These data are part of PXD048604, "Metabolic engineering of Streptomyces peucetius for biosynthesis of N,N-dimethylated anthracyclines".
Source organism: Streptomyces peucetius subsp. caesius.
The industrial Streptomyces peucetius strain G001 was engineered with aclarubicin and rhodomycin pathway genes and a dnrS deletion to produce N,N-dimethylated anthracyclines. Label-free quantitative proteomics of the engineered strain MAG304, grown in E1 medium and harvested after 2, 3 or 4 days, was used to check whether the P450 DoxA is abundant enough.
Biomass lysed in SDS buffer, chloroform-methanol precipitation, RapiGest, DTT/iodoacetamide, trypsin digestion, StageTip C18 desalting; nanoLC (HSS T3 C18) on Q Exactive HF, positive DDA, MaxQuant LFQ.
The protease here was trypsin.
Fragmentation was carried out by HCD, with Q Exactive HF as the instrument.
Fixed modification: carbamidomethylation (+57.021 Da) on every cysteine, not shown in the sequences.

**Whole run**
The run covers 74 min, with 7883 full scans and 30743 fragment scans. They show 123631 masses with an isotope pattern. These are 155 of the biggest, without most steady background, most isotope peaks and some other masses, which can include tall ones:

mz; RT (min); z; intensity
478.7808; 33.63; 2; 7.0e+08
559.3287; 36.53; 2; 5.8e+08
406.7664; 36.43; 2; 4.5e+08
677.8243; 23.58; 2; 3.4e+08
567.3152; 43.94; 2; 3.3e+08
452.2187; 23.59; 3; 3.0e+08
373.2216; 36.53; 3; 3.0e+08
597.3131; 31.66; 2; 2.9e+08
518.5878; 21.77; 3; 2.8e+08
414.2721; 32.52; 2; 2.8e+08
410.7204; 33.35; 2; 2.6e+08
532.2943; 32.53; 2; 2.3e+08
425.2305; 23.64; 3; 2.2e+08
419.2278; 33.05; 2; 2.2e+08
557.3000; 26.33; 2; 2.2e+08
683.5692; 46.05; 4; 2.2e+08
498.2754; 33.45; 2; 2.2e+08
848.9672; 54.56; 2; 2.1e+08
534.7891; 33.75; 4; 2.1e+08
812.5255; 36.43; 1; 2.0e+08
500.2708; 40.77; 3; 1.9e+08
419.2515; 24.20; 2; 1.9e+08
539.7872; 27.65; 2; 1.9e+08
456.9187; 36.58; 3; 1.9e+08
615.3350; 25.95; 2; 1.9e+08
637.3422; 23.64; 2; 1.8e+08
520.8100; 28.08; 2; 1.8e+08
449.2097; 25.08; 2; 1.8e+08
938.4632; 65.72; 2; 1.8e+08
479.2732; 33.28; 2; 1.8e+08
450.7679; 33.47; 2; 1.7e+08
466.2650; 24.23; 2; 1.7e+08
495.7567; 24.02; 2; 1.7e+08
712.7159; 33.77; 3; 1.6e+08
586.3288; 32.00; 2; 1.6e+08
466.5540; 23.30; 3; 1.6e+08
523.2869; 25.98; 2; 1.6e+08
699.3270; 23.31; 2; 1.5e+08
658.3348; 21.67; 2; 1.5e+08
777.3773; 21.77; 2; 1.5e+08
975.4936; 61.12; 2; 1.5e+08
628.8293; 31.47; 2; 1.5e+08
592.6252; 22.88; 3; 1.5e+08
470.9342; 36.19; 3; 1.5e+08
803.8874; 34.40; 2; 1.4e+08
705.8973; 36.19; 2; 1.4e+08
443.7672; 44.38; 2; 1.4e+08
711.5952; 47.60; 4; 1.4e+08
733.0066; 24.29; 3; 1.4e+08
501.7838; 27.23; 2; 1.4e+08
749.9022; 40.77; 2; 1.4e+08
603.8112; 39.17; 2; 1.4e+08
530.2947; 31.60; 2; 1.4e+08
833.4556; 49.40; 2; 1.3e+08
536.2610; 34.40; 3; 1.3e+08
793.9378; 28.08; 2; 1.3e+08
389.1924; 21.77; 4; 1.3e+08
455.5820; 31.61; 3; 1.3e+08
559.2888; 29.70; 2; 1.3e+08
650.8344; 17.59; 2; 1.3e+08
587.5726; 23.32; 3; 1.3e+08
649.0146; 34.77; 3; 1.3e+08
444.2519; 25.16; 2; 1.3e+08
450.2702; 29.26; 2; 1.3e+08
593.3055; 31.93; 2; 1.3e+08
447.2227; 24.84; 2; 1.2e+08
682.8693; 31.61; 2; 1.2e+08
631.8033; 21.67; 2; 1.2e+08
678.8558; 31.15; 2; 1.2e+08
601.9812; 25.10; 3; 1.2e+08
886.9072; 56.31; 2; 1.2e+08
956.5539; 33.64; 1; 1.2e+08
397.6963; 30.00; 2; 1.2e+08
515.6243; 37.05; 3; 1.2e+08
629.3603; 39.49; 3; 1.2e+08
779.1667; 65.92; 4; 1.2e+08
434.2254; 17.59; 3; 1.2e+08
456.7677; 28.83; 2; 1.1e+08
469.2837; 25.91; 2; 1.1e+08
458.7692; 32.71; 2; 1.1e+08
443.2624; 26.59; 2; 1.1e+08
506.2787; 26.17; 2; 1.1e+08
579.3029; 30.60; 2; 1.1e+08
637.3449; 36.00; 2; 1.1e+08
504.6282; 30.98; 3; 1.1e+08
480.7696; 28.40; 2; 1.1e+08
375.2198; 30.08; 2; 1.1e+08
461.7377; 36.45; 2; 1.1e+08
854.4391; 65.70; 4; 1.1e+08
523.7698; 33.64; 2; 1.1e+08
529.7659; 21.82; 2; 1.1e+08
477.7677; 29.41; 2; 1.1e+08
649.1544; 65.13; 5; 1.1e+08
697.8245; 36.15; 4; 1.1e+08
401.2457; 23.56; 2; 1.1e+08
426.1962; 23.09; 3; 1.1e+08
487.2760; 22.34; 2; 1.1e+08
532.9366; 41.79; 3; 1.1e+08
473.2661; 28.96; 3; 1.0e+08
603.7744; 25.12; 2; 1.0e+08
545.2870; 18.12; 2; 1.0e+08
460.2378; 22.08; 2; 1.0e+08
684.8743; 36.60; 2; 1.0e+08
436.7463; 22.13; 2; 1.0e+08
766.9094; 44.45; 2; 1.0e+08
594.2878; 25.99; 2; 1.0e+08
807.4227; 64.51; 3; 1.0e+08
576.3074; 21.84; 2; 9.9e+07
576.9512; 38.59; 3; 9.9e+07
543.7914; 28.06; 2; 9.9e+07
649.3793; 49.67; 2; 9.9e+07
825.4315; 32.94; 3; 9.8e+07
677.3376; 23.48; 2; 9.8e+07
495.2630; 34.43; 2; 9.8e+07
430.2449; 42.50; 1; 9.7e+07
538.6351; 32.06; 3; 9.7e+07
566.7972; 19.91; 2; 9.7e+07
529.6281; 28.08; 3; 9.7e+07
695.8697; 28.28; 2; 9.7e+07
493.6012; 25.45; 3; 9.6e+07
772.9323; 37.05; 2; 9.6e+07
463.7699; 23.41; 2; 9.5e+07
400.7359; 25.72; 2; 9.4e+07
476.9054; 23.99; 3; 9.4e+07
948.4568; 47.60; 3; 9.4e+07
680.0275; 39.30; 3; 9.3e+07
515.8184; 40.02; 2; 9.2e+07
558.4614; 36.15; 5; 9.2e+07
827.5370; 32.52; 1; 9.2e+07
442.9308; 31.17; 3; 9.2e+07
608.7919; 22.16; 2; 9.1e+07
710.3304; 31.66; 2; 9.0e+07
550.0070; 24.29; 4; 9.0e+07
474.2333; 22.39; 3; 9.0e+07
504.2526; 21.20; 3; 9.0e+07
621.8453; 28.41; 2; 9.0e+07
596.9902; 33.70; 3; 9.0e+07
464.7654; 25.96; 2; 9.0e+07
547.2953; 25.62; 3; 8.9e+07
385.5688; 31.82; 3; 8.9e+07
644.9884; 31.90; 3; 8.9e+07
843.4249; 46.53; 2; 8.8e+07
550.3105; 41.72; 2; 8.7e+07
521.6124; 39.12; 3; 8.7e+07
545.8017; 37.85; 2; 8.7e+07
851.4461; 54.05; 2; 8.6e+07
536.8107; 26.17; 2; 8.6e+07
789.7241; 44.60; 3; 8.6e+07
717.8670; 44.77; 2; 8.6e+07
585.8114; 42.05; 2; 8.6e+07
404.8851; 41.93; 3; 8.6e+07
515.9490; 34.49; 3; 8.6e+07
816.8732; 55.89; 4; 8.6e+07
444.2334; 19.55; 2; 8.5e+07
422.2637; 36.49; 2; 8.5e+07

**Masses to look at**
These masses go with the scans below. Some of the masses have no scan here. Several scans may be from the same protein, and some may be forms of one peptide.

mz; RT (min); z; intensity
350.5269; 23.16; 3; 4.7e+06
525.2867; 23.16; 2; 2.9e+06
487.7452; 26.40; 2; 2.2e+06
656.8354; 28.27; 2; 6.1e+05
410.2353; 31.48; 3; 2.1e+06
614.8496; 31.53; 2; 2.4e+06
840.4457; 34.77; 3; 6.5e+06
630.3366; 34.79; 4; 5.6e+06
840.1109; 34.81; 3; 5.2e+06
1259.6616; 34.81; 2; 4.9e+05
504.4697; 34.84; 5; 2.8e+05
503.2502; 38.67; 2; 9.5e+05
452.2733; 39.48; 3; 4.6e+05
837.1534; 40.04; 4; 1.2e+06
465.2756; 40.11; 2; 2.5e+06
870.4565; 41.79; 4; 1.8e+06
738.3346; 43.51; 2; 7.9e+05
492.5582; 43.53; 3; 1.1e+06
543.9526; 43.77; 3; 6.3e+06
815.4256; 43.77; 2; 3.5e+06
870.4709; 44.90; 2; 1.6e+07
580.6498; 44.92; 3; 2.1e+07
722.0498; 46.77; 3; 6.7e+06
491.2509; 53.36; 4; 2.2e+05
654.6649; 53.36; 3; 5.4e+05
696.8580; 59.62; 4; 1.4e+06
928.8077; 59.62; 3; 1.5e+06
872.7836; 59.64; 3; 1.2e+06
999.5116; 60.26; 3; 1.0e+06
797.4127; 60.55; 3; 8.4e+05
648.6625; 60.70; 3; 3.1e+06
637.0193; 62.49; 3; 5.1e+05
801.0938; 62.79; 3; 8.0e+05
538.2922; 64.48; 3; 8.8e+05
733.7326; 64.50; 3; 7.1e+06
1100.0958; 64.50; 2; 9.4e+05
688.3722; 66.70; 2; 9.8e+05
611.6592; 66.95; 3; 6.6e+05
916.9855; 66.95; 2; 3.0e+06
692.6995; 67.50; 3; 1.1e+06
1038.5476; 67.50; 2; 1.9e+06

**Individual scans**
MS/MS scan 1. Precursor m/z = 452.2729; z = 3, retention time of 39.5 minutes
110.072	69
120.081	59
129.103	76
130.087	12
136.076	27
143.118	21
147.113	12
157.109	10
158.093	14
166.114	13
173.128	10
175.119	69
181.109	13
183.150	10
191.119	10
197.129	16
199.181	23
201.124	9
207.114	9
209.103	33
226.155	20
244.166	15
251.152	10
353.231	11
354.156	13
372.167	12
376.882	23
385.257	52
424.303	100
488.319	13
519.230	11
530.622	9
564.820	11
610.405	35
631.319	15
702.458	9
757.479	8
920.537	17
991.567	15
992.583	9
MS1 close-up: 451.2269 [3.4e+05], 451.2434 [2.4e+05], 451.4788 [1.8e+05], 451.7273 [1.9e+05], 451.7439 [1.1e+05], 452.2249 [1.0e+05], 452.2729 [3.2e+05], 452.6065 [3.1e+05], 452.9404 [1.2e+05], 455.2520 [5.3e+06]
Rank 1: LLHAYFPKPLR, 0.99
Protein: NAD-glutamate dehydrogenase (OGH68_13615, A0ABY6I991)
Ion assignments: H immonium (110.072), F immonium (120.081), Y immonium (136.076), y1-18 (157.109), y1-17 (158.093), y1 (175.119), int(HA-28) (181.109), a2 (199.181), int(HA) (209.103), int(PK) (226.155), int(LH) (251.152), int(HAY) (372.167), y9^3+ (376.882), y3 (385.257), y9^2+ (564.820), y5 (610.405), y6 (757.479), y7 (920.537), y8 (991.567)

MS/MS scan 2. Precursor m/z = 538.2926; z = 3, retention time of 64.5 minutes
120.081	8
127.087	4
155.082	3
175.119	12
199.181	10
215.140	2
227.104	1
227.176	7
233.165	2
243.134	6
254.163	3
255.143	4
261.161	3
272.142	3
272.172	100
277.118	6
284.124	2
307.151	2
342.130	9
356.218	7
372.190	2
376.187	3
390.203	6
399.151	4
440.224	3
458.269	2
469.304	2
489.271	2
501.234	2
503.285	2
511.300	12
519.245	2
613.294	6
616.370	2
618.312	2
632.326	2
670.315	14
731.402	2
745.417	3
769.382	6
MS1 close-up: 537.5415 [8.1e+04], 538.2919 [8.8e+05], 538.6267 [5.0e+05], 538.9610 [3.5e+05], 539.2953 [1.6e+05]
Rank 1: LLELFEVVGPEDPR, 0.99
Ion assignments: F immonium (120.081), int(GP-28) (127.087), int(GP) (155.082), y1 (175.119), a2 (199.181), int(LE-28) (215.140), int(PE) (227.104), b2 (227.176), int(LF-28) (233.165), int(LE) (243.134), y2-18 (254.163), y2-17 (255.143), int(LF) (261.161), y2 (272.172), int(FE) (277.118), int(GPE) (284.124), y5^2+ (307.151), int(PED) (342.130), b3 (356.218), int(ELF-18) (372.190), y7-18^2+ (376.187), int(ELF) (390.203), int(GPED) (399.151), b4 (469.304), int(LFEV) (489.271), int(LELF) (503.285), int(ELFE) (519.245), y5 (613.294), b5 (616.370), y6 (670.315), b6 (745.417), y7 (769.382)

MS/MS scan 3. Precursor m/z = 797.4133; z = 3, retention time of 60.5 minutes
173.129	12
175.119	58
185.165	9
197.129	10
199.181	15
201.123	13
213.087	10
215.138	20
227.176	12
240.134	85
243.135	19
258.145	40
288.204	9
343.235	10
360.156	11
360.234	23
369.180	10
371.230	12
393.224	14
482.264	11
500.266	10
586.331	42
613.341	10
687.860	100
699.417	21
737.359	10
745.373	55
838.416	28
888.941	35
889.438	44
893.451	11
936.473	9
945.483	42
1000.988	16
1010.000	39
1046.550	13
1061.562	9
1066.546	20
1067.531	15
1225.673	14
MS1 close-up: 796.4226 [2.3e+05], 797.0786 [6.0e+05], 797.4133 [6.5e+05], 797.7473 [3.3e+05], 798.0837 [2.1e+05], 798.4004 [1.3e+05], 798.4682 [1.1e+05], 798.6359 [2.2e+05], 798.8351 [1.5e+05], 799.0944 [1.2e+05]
Rank 1: GSLLELTWN(deam)GRDAFELPEGKR as its M+1 isotope, 0.90
Protein: fumarylacetoacetase (fahA, A0ABY6I9W1)
Ion assignments: int(SL-28) (173.129), y1 (175.119), int(LT-18) (197.129), int(LL-28) (199.181), int(SL) (201.123), int(LT) (215.138), int(LL) (227.176), b3-18 (240.134), int(LE) (243.135), b3 (258.145), a4 (343.235), y3 (360.234), b4 (371.230), b5-18 (482.264), b5 (500.266), y5 (586.331), y12^2+ (687.860), y6 (699.417), y13^2+ (745.373), y14^2+ (838.416), y15^2+ (888.941), y15^2+ isotope (889.438), b16-18^2+ (893.451), y16-18^2+ (936.473), y16^2+ (945.483), y17-18^2+ (1000.988), y17^2+ (1010.000), y9 (1046.550), y18^2+ (1066.546)

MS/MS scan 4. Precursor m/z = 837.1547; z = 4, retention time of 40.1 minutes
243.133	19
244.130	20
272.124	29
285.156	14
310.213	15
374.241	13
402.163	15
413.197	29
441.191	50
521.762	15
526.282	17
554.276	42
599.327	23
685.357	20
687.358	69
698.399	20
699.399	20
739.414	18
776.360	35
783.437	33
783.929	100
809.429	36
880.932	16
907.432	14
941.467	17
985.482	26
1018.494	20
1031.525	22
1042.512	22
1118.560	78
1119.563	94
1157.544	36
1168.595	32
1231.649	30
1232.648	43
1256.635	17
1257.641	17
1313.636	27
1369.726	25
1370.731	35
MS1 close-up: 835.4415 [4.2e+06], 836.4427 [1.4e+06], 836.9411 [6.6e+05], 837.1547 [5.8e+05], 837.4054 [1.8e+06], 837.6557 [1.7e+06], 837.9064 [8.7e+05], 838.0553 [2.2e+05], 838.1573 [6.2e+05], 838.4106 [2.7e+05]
Rank 1: IEFDRN(deam)GGKINTDAIDNSAGVDTSDHEVNIK, 0.85
Protein: NAD-glutamate dehydrogenase (OGH68_13615, A0ABY6I991)
Ion assignments: b2 (243.133), int(GVD) (272.124), y3 (374.241), int(NTDA) (402.163), y9^2+ (521.762), y6 (739.414), b6 (776.360), b16^2+ (880.932), y17^2+ (907.432), y8 (941.467), b9 (1018.494), y9 (1042.512), y10 (1157.544), y12 (1313.636)

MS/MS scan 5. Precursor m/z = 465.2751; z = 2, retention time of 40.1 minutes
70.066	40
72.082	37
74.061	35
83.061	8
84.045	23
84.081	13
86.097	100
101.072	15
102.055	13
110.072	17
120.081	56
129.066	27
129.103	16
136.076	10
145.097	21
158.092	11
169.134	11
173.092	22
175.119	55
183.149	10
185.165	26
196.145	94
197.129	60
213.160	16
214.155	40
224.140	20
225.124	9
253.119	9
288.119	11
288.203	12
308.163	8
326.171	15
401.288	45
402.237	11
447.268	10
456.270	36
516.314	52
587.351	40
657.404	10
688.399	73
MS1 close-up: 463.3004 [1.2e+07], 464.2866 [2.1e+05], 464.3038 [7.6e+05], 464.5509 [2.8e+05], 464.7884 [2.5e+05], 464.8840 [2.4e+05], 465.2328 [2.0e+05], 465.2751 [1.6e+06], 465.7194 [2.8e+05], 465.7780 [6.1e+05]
Rank 1: QITADLLR, 0.99
Protein: NAD-glutamate dehydrogenase (OGH68_13615, A0ABY6I991)
Ion assignments: T immonium (74.061), Q-17 immonium (84.045), L/I immonium (86.097), a1 (101.072), int(TA-28) (145.097), y1-17 (158.092), int(TA) (173.092), y1 (175.119), a2 (214.155), b2-18 (224.140), b2-17 (225.124), int(TAD) (288.119), y2 (288.203), b3-17 (326.171), y3 (401.288), prec-18^2+ (456.270), y4 (516.314), y5 (587.351), y6 (688.399)

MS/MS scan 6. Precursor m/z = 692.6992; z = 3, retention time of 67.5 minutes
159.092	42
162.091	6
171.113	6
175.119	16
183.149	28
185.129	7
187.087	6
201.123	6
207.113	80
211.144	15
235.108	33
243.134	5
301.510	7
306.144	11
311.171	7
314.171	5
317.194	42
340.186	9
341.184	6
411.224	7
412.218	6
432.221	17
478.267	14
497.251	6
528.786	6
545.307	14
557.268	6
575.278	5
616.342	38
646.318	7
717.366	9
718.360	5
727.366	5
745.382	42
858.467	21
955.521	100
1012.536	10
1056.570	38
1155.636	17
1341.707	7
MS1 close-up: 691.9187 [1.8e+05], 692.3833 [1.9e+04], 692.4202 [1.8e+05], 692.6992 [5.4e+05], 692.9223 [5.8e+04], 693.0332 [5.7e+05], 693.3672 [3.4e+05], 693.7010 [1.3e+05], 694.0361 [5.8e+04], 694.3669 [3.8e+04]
Rank 1: SFATSVAAWVTPLEALDAAR, 0.99
Protein: fumarylacetoacetase (fahA, A0ABY6I9W1)
Ion assignments: W immonium (159.092), int(VA) (171.113), y1 (175.119), int(PL-28) (183.149), int(AL) (185.129), int(VT) (201.123), a2 (207.113), int(PL) (211.144), b2 (235.108), int(LE) (243.134), b3 (306.144), int(LEA) (314.171), y3 (317.194), int(PLE) (340.186), int(PLEA) (411.224), y4 (432.221), y9^2+ (478.267), y10^2+ (528.786), y5 (545.307), b6-18 (575.278), y6 (616.342), b7-18 (646.318), y7 (745.382), y8 (858.467), y9 (955.521), y10 (1056.570), y11 (1155.636), y12 (1341.707)

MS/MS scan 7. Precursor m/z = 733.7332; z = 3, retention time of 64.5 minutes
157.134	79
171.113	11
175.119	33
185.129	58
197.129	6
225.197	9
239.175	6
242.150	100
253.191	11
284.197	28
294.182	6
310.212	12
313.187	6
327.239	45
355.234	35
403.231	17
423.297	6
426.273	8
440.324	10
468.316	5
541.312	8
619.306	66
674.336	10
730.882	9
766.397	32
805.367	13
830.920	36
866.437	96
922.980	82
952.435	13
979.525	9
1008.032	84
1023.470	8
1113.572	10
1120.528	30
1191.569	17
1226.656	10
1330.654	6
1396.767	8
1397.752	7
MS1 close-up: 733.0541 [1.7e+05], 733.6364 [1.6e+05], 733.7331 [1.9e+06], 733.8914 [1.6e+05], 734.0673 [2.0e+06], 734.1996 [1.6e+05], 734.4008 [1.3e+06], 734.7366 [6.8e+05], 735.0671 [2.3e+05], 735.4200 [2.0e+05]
Rank 1: ALGLLAEALRAPAFADSEVER, 0.99
Ion assignments: a2 (157.134), int(LG) (171.113), y1 (175.119), b2 (185.129), b3 (242.150), int(LGL) (284.197), a4 (327.239), b4 (355.234), y3 (403.231), a5 (440.324), b5 (468.316), y5 (619.306), y12^2+ (674.336), y13^2+ (730.882), y14^2+ (766.397), y7 (805.367), y15^2+ (830.920), y16^2+ (866.437), y17^2+ (922.980), y8 (952.435), y18^2+ (979.525), y19^2+ (1008.032), y9 (1023.470), y10 (1120.528), y11 (1191.569)

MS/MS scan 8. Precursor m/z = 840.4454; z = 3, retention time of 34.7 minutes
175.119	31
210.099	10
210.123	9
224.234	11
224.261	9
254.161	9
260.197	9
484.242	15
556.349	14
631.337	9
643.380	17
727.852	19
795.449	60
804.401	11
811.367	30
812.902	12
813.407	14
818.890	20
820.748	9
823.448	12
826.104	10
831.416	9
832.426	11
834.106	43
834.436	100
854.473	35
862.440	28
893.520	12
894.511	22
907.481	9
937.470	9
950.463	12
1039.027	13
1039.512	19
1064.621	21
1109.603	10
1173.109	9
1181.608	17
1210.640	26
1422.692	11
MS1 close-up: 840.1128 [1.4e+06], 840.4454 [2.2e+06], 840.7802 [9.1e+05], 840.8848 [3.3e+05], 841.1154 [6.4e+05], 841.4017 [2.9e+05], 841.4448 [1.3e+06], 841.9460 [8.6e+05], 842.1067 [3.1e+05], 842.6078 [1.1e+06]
Rank 1: RPQGEQDRSSLAEAVVPAQGPVAR as its M+1 isotope, 0.90
Ion assignments: y1 (175.119), b2 (254.161), b8^2+ (484.242), b13^2+ (727.852), y8 (795.449), b15-17^2+ (804.401), b7 (811.367), b15^2+ (812.902), b15^2+ isotope (813.407), prec-18^3+ (834.106), prec-17^3+ (834.436), y17^2+ (854.473), b16^2+ (862.440), y9 (894.511), b18-18^2+ (937.470), b20^2+ (1039.027), y11 (1064.621), y23-17^2+ (1173.109), y23^2+ (1181.608)

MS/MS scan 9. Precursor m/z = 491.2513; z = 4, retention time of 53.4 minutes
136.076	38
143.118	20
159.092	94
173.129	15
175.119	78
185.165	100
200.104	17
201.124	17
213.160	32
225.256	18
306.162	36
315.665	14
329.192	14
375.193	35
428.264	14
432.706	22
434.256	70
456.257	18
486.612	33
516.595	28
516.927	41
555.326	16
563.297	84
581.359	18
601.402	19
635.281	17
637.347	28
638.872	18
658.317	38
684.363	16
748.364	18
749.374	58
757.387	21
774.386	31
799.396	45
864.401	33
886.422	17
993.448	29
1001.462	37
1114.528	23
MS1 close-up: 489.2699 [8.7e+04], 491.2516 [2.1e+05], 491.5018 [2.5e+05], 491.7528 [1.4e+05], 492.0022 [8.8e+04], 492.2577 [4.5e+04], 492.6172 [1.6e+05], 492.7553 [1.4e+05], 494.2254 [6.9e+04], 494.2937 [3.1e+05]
Rank 1: VLSDVREAVEDWEKMR, 0.99
Protein: NAD-glutamate dehydrogenase (OGH68_13615, A0ABY6I991)
Ion assignments: W immonium (159.092), int(LS-28) (173.129), y1 (175.119), a2 (185.165), int(LS) (201.124), b2 (213.160), y2 (306.162), y5^2+ (375.193), y6^2+ (432.706), y3 (434.256), int(VREA) (456.257), y12^3+ (516.595), y12^3+ isotope (516.927), y4 (563.297), y5 (749.374), y12^2+ (774.386), y6 (864.401), y7 (993.448)

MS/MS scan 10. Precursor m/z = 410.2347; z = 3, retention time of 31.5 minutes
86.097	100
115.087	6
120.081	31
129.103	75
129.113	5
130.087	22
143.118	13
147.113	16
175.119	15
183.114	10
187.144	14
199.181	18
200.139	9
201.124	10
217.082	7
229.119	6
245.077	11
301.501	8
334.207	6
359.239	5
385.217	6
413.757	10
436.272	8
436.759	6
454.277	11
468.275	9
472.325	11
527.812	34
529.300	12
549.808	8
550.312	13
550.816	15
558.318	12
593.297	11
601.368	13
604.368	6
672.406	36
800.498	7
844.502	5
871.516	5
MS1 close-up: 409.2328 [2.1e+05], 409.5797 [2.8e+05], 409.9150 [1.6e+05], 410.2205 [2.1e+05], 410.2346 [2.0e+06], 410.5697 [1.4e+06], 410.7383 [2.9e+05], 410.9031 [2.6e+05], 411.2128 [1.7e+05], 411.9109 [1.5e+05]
Rank 1: LDEAKAELLAR, 0.99
Protein: NAD-glutamate dehydrogenase (OGH68_13615, A0ABY6I991)
Ion assignments: L/I immonium (86.097), R immonium (129.113), y1 (175.119), a2 (201.124), b2 (229.119), y3 (359.239), y8^2+ (436.272), y4 (472.325), y5 (601.368), y6 (672.406), y7 (800.498)

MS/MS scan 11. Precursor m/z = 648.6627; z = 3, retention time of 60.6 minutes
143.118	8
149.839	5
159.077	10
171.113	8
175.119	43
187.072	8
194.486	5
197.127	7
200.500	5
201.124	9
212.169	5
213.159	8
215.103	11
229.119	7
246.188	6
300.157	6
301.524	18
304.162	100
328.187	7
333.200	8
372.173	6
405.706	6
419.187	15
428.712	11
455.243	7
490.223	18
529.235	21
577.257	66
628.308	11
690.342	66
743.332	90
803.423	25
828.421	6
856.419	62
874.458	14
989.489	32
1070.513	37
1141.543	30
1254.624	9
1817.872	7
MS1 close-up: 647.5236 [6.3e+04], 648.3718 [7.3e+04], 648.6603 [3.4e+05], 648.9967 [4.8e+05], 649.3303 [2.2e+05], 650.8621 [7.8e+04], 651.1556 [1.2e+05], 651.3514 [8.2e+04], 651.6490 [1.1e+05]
Rank 1: ARGEDVDLVDALLSADER, 0.99
Ion assignments: int(SA) (159.077), y1 (175.119), int(GE) (187.072), int(LS) (201.124), int(LV) (213.159), int(DV) (215.103), int(DL) (229.119), int(DAL) (300.157), y2 (304.162), int(VDL) (328.187), b7^2+ (372.173), y3 (419.187), b8^2+ (428.712), y4 (490.223), b5 (529.235), y5 (577.257), b6 (628.308), y6 (690.342), b7 (743.332), y7 (803.423), a8 (828.421), b8 (856.419), y8 (874.458), y9 (989.489), b10 (1070.513), b11 (1141.543), b12 (1254.624)

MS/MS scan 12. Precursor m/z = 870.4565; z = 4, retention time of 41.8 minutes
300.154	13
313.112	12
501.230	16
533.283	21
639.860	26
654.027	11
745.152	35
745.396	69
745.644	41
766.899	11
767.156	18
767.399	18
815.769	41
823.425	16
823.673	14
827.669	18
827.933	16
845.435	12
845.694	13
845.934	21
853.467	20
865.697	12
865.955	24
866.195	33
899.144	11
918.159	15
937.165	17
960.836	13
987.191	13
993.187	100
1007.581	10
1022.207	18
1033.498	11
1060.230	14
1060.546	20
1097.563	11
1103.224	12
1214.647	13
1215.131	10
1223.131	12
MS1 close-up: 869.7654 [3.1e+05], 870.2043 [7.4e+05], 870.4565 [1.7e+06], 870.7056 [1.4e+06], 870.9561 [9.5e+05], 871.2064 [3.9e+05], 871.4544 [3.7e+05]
Rank 1: VAENSPAGGHLPTGTEQGKRPDRDTLLTYLQR as its M+1 isotope, 0.90
Protein: NAD-glutamate dehydrogenase (OGH68_13615, A0ABY6I991)
Ion assignments: b3 (300.154), b5 (501.230), int(PAGGHL) (533.283), y10^2+ (639.860), y16^3+ (654.027), y21^3+ (815.769), y30^4+ (827.669), y31^4+ (845.435), y22^3+ (853.467), prec-18^4+ (865.697), prec-17^4+ (865.955), y23^3+ (899.144), y24^3+ (918.159), y25^3+ (937.165), y26^3+ (960.836), y27^3+ (993.187), y8 (1007.581), y28^3+ (1022.207), b11 (1033.498), y29^3+ (1060.230), y30^3+ (1103.224), y21-17^2+ (1214.647), y21^2+ (1223.131)

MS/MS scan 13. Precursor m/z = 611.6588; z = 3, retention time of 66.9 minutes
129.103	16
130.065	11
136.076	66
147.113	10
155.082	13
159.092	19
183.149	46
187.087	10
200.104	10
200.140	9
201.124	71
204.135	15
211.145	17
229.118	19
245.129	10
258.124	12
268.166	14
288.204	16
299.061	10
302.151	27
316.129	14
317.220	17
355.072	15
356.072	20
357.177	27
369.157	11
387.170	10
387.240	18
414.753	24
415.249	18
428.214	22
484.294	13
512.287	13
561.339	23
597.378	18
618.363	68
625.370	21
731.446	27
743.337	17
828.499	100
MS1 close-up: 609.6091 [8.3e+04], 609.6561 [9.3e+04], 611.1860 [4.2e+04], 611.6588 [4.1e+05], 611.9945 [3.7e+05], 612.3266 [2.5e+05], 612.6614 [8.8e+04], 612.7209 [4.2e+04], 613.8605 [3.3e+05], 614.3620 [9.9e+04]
Rank 1: DLQAWEYVPLGPFLGK, 0.50 or DIQAWEYVPLGPFLGK, 0.50
I/L variants: identical fragment masses.
Protein: fumarylacetoacetase (fahA, A0ABY6I9W1)
Ion assignments for the first candidate: y1-18 (129.103), Y immonium (136.076), y1 (147.113), int(GP) (155.082), W immonium (159.092), int(PL-28) (183.149), int(QA) (200.104), a2 (201.124), y2 (204.135), int(PL) (211.145), b2 (229.118), int(PF) (245.129), int(AW) (258.124), int(PLG) (268.166), int(GPF) (302.151), int(WE) (316.129), y3 (317.220), b3 (357.177), int(AWE-18) (369.157), int(AWE) (387.170), y8^2+ (414.753), b4 (428.214), int(PLGPF) (512.287), y5 (561.339), y6 (618.363), int(PLGPFL) (625.370), y7 (731.446), b6 (743.337), y8 (828.499)

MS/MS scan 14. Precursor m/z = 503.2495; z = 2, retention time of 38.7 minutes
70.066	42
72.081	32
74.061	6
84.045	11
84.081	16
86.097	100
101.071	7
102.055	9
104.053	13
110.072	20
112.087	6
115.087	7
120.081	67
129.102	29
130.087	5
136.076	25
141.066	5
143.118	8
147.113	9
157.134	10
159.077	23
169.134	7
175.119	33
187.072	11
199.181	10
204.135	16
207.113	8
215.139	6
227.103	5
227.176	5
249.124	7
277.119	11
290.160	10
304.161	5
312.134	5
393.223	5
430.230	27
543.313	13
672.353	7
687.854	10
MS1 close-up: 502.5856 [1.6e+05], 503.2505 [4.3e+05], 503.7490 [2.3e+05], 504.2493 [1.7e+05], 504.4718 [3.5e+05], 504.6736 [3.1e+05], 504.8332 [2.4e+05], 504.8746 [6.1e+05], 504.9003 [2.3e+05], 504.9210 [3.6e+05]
Rank 1: DAFELPEGK, 0.99
Protein: fumarylacetoacetase (fahA, A0ABY6I9W1)
Ion assignments: P immonium (70.066), E-18 immonium (84.045), K-17 immonium (84.081), L/I immonium (86.097), E immonium (102.055), F immonium (120.081), y1-18 (129.102), y1-17 (130.087), y1 (147.113), a2 (159.077), b2 (187.072), y2 (204.135), int(PE) (227.103), int(FE-28) (249.124), int(FE) (277.119), y4 (430.230), y5 (543.313), y6 (672.353)

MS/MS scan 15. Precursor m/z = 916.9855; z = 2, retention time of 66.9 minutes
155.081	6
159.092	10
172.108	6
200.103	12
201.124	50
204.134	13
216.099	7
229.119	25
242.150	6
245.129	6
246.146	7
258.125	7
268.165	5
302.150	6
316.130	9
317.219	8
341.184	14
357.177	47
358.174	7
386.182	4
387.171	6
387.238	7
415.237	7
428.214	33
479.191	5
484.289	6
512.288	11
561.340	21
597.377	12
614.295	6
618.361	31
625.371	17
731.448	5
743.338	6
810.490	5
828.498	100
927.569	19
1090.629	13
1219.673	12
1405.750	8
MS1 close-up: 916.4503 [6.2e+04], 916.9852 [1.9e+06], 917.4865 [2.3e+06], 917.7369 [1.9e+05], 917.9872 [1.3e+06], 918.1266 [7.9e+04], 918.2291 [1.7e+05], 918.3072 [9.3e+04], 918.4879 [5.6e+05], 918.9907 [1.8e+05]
Rank 1: DLQAWEYVPLGPFLGK, 0.50 or DIQAWEYVPLGPFLGK, 0.50
I/L variants: identical fragment masses.
Protein: fumarylacetoacetase (fahA, A0ABY6I9W1)
Ion assignments for the first candidate: int(GP) (155.081), W immonium (159.092), int(QA-28) (172.108), int(QA) (200.103), a2 (201.124), y2 (204.134), b2 (229.119), int(LQ) (242.150), int(PF) (245.129), int(AW) (258.125), int(PLG) (268.165), int(GPF) (302.150), int(WE) (316.130), y3 (317.219), b3 (357.177), int(QAW) (386.182), int(LGPF) (415.237), b4 (428.214), int(WEY) (479.191), int(PLGPF) (512.288), y5 (561.340), b5 (614.295), y6 (618.361), int(PLGPFL) (625.371), y7 (731.448), b6 (743.338), y8 (828.498), y9 (927.569), y10 (1090.629), y11 (1219.673), y12 (1405.750)

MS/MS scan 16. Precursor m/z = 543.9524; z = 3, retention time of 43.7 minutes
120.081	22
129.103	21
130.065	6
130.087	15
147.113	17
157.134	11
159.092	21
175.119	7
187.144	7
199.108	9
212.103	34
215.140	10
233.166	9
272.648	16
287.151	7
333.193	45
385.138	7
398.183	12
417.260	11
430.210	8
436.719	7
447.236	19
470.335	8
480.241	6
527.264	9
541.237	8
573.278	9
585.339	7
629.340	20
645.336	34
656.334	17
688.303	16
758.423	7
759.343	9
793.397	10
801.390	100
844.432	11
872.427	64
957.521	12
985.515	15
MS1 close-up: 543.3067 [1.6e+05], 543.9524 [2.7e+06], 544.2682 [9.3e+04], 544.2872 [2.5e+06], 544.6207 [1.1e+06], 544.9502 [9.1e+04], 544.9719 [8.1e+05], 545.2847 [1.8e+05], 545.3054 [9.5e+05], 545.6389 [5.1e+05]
Rank 1: IFRPDGDALTPNWK, 0.99
Protein: fumarylacetoacetase (fahA, A0ABY6I9W1)
Ion assignments: F immonium (120.081), y1-18 (129.103), y1-17 (130.087), y1 (147.113), W immonium (159.092), int(LT-28) (187.144), int(TP) (199.108), int(PN) (212.103), int(LT) (215.140), a2 (233.166), y4^2+ (272.648), y2 (333.193), int(PDGD) (385.138), int(PNW) (398.183), b3 (417.260), y3-17 (430.210), b8^2+ (436.719), y3 (447.236), y4-17 (527.264), b5 (629.340), y5 (645.336), y6 (758.423), b7 (801.390), a8 (844.432), b8 (872.427), a9 (957.521), b9 (985.515)

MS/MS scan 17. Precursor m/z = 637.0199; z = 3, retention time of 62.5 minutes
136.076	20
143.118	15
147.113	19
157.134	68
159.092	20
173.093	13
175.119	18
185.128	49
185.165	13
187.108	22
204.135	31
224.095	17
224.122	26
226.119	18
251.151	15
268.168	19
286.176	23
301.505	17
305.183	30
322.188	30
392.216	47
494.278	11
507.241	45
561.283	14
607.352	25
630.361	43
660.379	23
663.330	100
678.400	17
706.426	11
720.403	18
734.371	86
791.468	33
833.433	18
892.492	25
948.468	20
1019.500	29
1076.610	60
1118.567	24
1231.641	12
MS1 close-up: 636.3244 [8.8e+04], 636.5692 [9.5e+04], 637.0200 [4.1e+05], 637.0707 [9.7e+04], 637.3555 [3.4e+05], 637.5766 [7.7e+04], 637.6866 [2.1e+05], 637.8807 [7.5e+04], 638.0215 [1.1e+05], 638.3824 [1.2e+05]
Rank 1: LATALAHLVADVAGVDSTGK, 0.99
Ion assignments: y1 (147.113), a2 (157.134), int(AT) (173.093), b2 (185.128), y2-17 (187.108), y2 (204.135), int(HL) (251.151), b3-18 (268.168), b3 (286.176), y3 (305.183), int(LAH) (322.188), y4 (392.216), y5 (507.241), b7-18 (660.379), y7 (663.330), b7 (678.400), y8 (734.371), b8 (791.468), y9 (833.433), y10 (948.468), y11 (1019.500), b11 (1076.610), y12 (1118.567), y13 (1231.641)

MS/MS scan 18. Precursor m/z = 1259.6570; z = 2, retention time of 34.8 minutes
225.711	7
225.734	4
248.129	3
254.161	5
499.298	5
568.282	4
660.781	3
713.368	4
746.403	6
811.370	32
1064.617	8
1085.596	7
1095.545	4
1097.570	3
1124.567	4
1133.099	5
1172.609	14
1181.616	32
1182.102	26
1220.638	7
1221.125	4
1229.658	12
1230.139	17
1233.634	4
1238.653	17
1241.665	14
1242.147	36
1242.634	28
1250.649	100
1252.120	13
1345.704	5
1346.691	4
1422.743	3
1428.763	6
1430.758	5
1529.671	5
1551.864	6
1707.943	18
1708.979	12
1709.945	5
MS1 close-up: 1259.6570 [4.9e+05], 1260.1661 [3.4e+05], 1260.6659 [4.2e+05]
Rank 1: RPQGEQDRSSLAEAVVPAQGPVAR, 0.90
Ion assignments: b2 (254.161), y5 (499.298), b5 (568.282), b7 (811.370), y11 (1064.617), y22-17^2+ (1124.567), y22^2+ (1133.099), b23^2+ (1172.609), y23^2+ (1181.616), prec-18^2+ (1250.649), y16 (1551.864), y17 (1707.943)

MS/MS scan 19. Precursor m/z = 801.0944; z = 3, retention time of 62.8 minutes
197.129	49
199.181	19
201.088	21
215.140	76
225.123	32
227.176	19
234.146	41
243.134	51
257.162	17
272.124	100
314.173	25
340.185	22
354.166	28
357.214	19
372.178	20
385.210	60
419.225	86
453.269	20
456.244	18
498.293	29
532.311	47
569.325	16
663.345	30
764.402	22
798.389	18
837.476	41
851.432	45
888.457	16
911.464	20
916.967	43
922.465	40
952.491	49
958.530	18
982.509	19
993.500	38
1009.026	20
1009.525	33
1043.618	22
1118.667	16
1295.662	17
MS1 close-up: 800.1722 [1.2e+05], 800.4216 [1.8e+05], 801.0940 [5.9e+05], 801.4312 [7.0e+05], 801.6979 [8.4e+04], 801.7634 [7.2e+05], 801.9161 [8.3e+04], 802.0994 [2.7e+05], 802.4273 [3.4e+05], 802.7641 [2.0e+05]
Rank 1: AAELLAGPWRETLAASTMLGQSK, 0.99
Ion assignments: int(TL-18) (197.129), int(LL-28) (199.181), int(AE) (201.088), int(TL) (215.140), int(EL-18) (225.123), int(LL) (227.176), y2 (234.146), int(EL) (243.134), b3 (272.124), int(AEL) (314.173), a4 (357.214), b4 (385.210), y4 (419.225), b5 (498.293), y5 (532.311), b6 (569.325), y6 (663.345), y7 (764.402), y8 (851.432), y16^2+ (888.457), y17^2+ (916.967), y9 (922.465), y18^2+ (952.491), y10 (993.500), y19^2+ (1009.026), y19^2+ isotope (1009.525), b12 (1295.662)

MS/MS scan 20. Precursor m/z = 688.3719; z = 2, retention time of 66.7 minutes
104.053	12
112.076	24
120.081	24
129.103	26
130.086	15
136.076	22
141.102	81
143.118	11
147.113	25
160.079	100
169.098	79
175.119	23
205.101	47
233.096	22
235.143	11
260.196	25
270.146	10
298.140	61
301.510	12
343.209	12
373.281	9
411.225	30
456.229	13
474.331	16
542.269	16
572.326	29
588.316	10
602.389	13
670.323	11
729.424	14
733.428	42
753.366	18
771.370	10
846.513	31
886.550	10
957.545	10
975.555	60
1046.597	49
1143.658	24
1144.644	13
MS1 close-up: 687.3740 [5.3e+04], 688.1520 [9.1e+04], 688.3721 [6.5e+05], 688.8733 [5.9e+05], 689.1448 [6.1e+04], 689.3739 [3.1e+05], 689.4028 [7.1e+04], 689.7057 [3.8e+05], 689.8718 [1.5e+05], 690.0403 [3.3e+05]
Rank 1: MTPAELMQTILK, 0.99
Protein: NAD-glutamate dehydrogenase (OGH68_13615, A0ABY6I991)
Ion assignments: M immonium (104.053), y1-18 (129.103), y1-17 (130.086), int(PA-28) (141.102), y1 (147.113), int(PA) (169.098), a2 (205.101), b2 (233.096), y2 (260.196), int(TPA) (270.146), int(PAE) (298.140), y3 (373.281), int(PAEL) (411.225), y4 (474.331), int(PAELM) (542.269), y10^2+ (572.326), y5 (602.389), int(PAELMQ) (670.323), y6 (733.428), y7 (846.513), y8-18 (957.545), y8 (975.555), y9 (1046.597)

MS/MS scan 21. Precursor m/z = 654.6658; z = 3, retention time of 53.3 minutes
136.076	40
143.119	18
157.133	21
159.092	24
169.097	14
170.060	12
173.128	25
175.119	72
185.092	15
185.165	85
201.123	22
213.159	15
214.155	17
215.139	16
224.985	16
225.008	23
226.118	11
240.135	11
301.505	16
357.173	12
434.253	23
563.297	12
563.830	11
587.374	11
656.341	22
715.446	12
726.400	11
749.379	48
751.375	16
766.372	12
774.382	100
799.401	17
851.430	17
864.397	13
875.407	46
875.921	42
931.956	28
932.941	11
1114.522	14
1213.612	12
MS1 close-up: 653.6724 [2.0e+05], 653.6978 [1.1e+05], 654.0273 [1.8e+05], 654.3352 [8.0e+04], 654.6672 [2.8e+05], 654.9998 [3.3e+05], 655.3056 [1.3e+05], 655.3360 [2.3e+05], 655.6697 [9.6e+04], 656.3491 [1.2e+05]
Same neutral mass as scan 9, at another charge and at about the same time. Recurring here: that scan's b2, y1, y3, y4, y5, y6 and y12^2+.
Rank 1: VLSDVREAVEDWEKMR, 0.99
Protein: NAD-glutamate dehydrogenase (OGH68_13615, A0ABY6I991)
Ion assignments: W immonium (159.092), int(LS-28) (173.128), y1 (175.119), a2 (185.165), int(LS) (201.123), b2 (213.159), y3 (434.253), y4 (563.297), y5 (749.379), y12^2+ (774.382), y6 (864.397), y14^2+ (875.407), y15^2+ (931.956), b11 (1213.612)

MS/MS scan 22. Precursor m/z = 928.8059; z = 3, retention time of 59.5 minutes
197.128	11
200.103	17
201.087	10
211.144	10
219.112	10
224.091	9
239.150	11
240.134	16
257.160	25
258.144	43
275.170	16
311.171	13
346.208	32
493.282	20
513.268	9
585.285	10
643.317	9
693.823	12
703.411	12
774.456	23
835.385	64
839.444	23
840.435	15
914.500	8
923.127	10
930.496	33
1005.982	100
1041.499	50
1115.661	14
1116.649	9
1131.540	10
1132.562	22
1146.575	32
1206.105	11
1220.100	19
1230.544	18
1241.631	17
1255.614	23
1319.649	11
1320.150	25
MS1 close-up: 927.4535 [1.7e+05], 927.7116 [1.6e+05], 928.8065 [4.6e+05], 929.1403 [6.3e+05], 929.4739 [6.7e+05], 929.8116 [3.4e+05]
Rank 1: GAAEALMEADRDRPADLLDAPLFAQK, 0.90
Ion assignments: b3 (200.103), int(AE) (201.087), int(PL) (211.144), int(FA) (219.112), y2-18 (257.160), y2-17 (258.144), y2 (275.170), y3 (346.208), y4 (493.282), b6 (513.268), b13^2+ (693.823), y6 (703.411), y7 (774.456), b16^2+ (835.385), prec-17^3+ (923.127), b19^2+ (1005.982), b20^2+ (1041.499), y10 (1115.661), b22^2+ (1146.575), b23^2+ (1220.100), b12 (1230.544), b24^2+ (1255.614), b25^2+ (1319.649), y24-17^2+ (1320.150)

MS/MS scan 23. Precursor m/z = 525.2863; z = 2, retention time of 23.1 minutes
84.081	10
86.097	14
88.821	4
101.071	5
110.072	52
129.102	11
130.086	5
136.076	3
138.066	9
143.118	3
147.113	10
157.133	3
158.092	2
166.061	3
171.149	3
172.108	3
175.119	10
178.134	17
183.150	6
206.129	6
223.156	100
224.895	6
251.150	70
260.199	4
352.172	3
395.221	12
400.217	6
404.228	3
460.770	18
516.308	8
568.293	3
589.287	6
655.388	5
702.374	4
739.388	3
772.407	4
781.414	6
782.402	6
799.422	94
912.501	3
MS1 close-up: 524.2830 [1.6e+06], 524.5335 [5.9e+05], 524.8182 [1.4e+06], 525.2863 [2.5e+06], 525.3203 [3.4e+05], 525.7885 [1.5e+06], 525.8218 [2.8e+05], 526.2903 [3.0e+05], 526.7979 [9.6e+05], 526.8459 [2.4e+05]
Rank 1: HLPIGYHGR, 0.99
Protein: fumarylacetoacetase (fahA, A0ABY6I9W1)
Ion assignments: L/I immonium (86.097), H immonium (110.072), Y immonium (136.076), y1-17 (158.092), y1 (175.119), a2 (223.156), b2 (251.150), y3-17 (352.172), y7^2+ (400.217), y5 (589.287), y6 (702.374), y7-17 (782.402), y7 (799.422), y8 (912.501)

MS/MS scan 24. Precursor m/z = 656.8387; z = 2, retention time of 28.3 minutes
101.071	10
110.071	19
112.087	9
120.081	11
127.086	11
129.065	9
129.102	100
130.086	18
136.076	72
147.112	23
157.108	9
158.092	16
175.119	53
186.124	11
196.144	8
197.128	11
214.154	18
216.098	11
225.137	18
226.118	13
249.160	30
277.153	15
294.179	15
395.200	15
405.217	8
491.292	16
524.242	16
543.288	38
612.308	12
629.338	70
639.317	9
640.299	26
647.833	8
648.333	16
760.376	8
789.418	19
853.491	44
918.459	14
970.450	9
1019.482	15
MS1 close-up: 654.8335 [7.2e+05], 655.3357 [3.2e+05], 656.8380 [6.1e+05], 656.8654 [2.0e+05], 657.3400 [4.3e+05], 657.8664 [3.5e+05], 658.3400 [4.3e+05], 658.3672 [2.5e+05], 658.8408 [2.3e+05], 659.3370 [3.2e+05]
Rank 1: LYLRQDEYGR, 0.80
Protein: NAD-glutamate dehydrogenase (OGH68_13615, A0ABY6I991), if the peptide is right
Ion assignments: Q immonium (101.071), R-17 immonium (112.087), Y immonium (136.076), y1-18 (157.108), y1-17 (158.092), y1 (175.119), a2 (249.160), b2 (277.153), y3 (395.200), y4 (524.242), b6 (789.418), b7 (918.459), y8-17 (1019.482)

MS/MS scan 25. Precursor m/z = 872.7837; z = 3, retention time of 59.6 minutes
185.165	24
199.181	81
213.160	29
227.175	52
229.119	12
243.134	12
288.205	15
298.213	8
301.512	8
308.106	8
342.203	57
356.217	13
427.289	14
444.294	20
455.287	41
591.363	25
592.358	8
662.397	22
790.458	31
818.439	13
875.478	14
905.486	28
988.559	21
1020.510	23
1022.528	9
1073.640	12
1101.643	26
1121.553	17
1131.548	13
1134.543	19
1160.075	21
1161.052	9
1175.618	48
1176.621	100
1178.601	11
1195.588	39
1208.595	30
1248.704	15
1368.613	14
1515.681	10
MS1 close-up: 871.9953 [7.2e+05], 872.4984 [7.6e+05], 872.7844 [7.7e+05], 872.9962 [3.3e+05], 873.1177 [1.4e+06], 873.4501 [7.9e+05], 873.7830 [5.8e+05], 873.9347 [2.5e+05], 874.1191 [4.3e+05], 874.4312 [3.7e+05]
Rank 1: LLAGPDRPPAIFCSTDDQAFGVLR, 0.99
Ion assignments: int(VL-28) (185.165), a2 (199.181), int(VL) (213.160), b2 (227.175), y2 (288.205), b3 (298.213), int(FC) (308.106), y4 (444.294), y5 (591.363), y6 (662.397), y7 (790.458), y8 (905.486), b10 (988.559), y9 (1020.510), b11 (1101.643), y10 (1121.553), y20^2+ (1131.548), y21^2+ (1160.075), y22^2+ (1195.588), y11 (1208.595), b12 (1248.704), y12 (1368.613), y13 (1515.681)

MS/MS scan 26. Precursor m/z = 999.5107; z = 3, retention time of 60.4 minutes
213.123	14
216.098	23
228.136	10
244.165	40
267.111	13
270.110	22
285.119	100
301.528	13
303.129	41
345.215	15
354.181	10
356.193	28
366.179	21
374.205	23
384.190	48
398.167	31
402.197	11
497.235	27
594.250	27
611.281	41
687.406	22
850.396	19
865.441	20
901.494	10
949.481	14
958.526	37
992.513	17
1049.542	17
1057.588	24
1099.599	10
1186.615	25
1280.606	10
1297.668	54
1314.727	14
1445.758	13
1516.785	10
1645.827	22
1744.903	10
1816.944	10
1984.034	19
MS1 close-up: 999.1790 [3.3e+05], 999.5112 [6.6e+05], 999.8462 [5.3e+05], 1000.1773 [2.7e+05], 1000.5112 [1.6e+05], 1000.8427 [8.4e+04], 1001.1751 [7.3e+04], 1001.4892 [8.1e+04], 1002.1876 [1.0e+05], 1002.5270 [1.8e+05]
Rank 1: SAGSVPGN(deam)QVNPAAVEAMKEVGVDISAATPK as its M+1 isotope, 0.70 or SAGSVPGNQ(deam)VNPAAVEAMKEVGVDISAATPK as its M+1 isotope, 0.15
Ion assignments for the first candidate: b3 (216.098), int(QV) (228.136), y2 (244.165), int(PGN(deam)) (270.110), b4-18 (285.119), b4 (303.129), y3 (345.215), b5-18 (384.190), int(PGN(deam)Q) (398.167), b5 (402.197), int(PGN(deam)QV) (497.235), int(PGN(deam)QVN) (611.281), y7 (687.406), y9 (901.494), y10 (958.526), y20^2+ (992.513), y21^2+ (1049.542), y11 (1057.588), y12 (1186.615), y26^2+ (1297.668), y13 (1314.727), y14 (1445.758), y15 (1516.785), y16 (1645.827), y17 (1744.903), y20 (1984.034)

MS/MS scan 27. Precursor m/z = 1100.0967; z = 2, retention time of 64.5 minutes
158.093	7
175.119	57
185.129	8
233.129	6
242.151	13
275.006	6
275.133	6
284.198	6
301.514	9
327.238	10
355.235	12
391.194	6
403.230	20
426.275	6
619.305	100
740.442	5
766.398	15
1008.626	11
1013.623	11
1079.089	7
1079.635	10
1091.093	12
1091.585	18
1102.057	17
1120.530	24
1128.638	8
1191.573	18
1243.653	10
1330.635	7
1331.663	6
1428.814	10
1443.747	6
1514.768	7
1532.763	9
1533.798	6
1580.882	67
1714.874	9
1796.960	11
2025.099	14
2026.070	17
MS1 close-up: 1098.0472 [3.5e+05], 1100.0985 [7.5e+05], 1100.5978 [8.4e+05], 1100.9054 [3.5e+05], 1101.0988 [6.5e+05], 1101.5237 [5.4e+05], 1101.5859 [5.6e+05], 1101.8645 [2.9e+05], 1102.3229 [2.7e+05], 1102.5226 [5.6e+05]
The same neutral mass as scan 7, in a different charge state and at about the same time. Recurring here: that scan's b3, b4, y1, y3, y5, y10, y11 and y14^2+.
Rank 1: ALGLLAEALRAPAFADSEVER, 0.90
Ion assignments: y1-17 (158.093), y1 (175.119), b2 (185.129), b3 (242.151), int(LGL) (284.198), a4 (327.238), b4 (355.235), y3 (403.230), y5 (619.305), y14^2+ (766.398), b10 (1008.626), prec-18^2+ (1091.093), prec-17^2+ (1091.585), y10 (1120.530), y11 (1191.573), y12-17 (1330.635), y14-17 (1514.768), b16 (1580.882), b18 (1796.960)

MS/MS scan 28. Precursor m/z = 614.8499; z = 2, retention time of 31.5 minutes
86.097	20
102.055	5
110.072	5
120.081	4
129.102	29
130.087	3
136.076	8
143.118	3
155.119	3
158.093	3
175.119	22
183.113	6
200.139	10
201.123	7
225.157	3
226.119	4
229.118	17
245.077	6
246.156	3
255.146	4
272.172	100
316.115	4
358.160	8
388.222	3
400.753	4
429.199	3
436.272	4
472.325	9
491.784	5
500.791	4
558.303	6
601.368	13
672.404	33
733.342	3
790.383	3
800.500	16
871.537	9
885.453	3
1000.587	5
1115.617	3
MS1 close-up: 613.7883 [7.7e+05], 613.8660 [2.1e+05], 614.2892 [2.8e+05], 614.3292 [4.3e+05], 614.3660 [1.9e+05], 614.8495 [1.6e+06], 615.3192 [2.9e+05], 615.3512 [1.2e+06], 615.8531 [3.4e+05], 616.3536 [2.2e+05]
Same neutral mass as scan 10, at another charge and at about the same time. Recurring here: that scan's b2, y1, y4, y5, y6, y7 and y8^2+.
Rank 1: LDEAKAELLAR, 0.99
Protein: NAD-glutamate dehydrogenase (OGH68_13615, A0ABY6I991)
Ion assignments: L/I immonium (86.097), E immonium (102.055), y1-17 (158.093), y1 (175.119), int(AK) (200.139), a2 (201.123), b2 (229.118), int(DE) (245.077), y2 (246.156), int(DEA) (316.115), b3 (358.160), y7^2+ (400.753), b4 (429.199), y8^2+ (436.272), y4 (472.325), y9-18^2+ (491.784), y9^2+ (500.791), y10^2+ (558.303), y5 (601.368), y6 (672.404), y7 (800.500), y8 (871.537), y9 (1000.587), y10 (1115.617)

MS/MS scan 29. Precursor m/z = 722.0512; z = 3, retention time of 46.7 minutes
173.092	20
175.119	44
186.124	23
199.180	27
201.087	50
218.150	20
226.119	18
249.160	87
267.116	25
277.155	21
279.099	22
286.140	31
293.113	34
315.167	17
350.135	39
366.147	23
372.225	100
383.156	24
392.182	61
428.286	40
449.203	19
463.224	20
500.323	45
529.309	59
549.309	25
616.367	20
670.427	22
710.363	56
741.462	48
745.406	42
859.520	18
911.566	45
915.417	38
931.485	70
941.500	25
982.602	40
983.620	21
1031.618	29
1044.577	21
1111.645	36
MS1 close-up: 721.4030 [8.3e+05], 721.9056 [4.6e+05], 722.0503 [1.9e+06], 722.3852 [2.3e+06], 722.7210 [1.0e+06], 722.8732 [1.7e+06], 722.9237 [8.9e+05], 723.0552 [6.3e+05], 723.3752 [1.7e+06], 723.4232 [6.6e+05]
Rank 1: IYDAVYEAQEAGIAAVKPGAK, 0.99
Ion assignments: y2 (218.150), int(PGA) (226.119), a2 (249.160), b2 (277.155), int(DAV) (286.140), int(YDA) (350.135), y4 (372.225), b3 (392.182), int(YDAV) (449.203), b4 (463.224), y5 (500.323), y7 (670.427), y8 (741.462), y10 (911.566), y11 (982.602), y12 (1111.645)
Likely interfering peptide: EAAELWETSPIAK/2 at m/z 722.87, with b2 (201.087), y4 (428.286), y6 (616.367), y7 (745.406), y8 (931.485), y9 (1044.577)

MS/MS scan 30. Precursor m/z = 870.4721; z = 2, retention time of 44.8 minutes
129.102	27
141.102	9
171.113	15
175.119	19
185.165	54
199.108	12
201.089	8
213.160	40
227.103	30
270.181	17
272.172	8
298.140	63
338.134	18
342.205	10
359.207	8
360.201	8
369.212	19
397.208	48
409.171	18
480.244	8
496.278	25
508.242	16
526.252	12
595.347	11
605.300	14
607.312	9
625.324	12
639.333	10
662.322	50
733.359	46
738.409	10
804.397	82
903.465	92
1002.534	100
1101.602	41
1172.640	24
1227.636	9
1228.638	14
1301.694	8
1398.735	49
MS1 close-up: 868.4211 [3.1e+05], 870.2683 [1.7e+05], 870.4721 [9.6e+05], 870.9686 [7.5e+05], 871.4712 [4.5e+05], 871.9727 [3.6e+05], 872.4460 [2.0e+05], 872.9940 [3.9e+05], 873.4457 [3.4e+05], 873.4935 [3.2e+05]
Rank 1: LVEPEAVVVAAGGTSGAGR, 0.99
Ion assignments: int(AV) (171.113), y1 (175.119), a2 (185.165), int(EP-28) (199.108), int(EA) (201.089), b2 (213.160), int(EP) (227.103), int(AVV) (270.181), int(PEA) (298.140), b3 (342.205), y4 (360.201), int(PEAV) (397.208), int(PEAVV) (496.278), int(PEAVVV) (595.347), y7 (605.300), b6 (639.333), y8 (662.322), y9 (733.359), b7 (738.409), y10 (804.397), y11 (903.465), y12 (1002.534), y13 (1101.602), y14 (1172.640), y15 (1301.694), y16 (1398.735)

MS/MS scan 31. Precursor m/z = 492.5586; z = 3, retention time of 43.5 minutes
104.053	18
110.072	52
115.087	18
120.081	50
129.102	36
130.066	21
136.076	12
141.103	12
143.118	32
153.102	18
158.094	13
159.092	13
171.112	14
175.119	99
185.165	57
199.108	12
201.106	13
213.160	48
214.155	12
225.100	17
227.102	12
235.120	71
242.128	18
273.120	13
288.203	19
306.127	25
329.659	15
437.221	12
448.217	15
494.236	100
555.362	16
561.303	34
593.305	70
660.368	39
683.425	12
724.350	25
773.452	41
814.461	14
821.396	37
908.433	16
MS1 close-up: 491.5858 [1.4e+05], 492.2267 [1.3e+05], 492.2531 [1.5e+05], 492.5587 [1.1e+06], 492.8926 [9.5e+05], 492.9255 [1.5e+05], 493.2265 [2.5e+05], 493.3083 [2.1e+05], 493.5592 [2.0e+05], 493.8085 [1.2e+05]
Rank 1: M(ox)WPHSPMVGFDR, 0.98
Ion assignments: M immonium (104.053), H immonium (110.072), F immonium (120.081), y1-17 (158.094), W immonium (159.092), y1 (175.119), int(HS) (225.100), int(PH) (235.120), y2-17 (273.120), a2 (306.127), y3 (437.221), y4 (494.236), y5 (593.305), y6 (724.350), y7 (821.396), y8 (908.433)
Likely interfering peptide: VLIVLSEGR/2 at m/z 493.31, with b2 (213.160), y4 (448.217), y5 (561.303), y6 (660.368), y7 (773.452)

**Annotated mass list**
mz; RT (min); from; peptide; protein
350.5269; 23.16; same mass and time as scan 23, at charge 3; HLPIGYHGR; fahA
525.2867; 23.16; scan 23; HLPIGYHGR; fahA
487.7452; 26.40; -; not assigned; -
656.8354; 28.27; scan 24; LYLRQDEYGR (uncertain); NAD-glutamate dehydrogenase (A0ABY6I991), if the peptide is right
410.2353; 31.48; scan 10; LDEAKAELLAR; NAD-glutamate dehydrogenase (A0ABY6I991)
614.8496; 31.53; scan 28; LDEAKAELLAR; NAD-glutamate dehydrogenase (A0ABY6I991)
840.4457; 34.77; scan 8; RPQGEQDRSSLAEAVVPAQGPVAR as its M+1 isotope; -
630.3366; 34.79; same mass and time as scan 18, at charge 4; RPQGEQDRSSLAEAVVPAQGPVAR; -
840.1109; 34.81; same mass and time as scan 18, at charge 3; RPQGEQDRSSLAEAVVPAQGPVAR; -
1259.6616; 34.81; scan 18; RPQGEQDRSSLAEAVVPAQGPVAR; -
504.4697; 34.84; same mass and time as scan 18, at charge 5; RPQGEQDRSSLAEAVVPAQGPVAR; -
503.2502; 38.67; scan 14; DAFELPEGK; fahA
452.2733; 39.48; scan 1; LLHAYFPKPLR; NAD-glutamate dehydrogenase (A0ABY6I991)
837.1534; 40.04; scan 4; IEFDRN(deam)GGKINTDAIDNSAGVDTSDHEVNIK; NAD-glutamate dehydrogenase (A0ABY6I991)
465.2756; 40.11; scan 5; QITADLLR; NAD-glutamate dehydrogenase (A0ABY6I991)
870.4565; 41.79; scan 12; VAENSPAGGHLPTGTEQGKRPDRDTLLTYLQR as its M+1 isotope; NAD-glutamate dehydrogenase (A0ABY6I991)
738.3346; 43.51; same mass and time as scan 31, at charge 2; M(ox)WPHSPMVGFDR; -
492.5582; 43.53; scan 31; M(ox)WPHSPMVGFDR; -
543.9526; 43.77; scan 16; IFRPDGDALTPNWK; fahA
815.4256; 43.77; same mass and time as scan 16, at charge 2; IFRPDGDALTPNWK; fahA
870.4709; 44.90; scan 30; LVEPEAVVVAAGGTSGAGR; -
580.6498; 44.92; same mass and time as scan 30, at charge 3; LVEPEAVVVAAGGTSGAGR; -
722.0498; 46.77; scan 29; IYDAVYEAQEAGIAAVKPGAK; -
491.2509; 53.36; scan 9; VLSDVREAVEDWEKMR; NAD-glutamate dehydrogenase (A0ABY6I991)
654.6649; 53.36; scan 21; VLSDVREAVEDWEKMR; NAD-glutamate dehydrogenase (A0ABY6I991)
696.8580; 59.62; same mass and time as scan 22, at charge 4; GAAEALMEADRDRPADLLDAPLFAQK; -
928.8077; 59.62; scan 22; GAAEALMEADRDRPADLLDAPLFAQK; -
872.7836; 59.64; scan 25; LLAGPDRPPAIFCSTDDQAFGVLR; -
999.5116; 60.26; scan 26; SAGSVPGN(deam)QVNPAAVEAMKEVGVDISAATPK as its M+1 isotope (uncertain); -
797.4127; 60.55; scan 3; GSLLELTWN(deam)GRDAFELPEGKR as its M+1 isotope; fahA
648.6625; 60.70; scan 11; ARGEDVDLVDALLSADER; -
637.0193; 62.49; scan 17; LATALAHLVADVAGVDSTGK; -
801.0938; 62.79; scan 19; AAELLAGPWRETLAASTMLGQSK; -
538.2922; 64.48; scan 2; LLELFEVVGPEDPR; -
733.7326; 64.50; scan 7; ALGLLAEALRAPAFADSEVER; -
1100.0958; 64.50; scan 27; ALGLLAEALRAPAFADSEVER; -
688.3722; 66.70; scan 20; MTPAELMQTILK; NAD-glutamate dehydrogenase (A0ABY6I991)
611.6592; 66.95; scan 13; DLQAWEYVPLGPFLGK (I or L uncertain); fahA
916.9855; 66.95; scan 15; DLQAWEYVPLGPFLGK (I or L uncertain); fahA
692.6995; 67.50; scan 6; SFATSVAAWVTPLEALDAAR; fahA
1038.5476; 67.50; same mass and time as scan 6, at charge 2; SFATSVAAWVTPLEALDAAR; fahA

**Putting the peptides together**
- Scans 1, 4, 5, 9, 10, 12, 20, 21 and 28: 7 peptides of NAD-glutamate dehydrogenase (OGH68_13615, A0ABY6I991). These scans cover residues 5-15, 19-50, 189-212, 1110-1121, 1180-1210 and 1337-1347 of its 1644 residues. Scan 24 may belong here too.
- Scans 3, 6, 13, 14, 15, 16 and 23: 6 peptides of fumarylacetoacetase (fahA, A0ABY6I9W1). These scans cover residues 135-157, 233-268 and 352-372 of its 408 residues.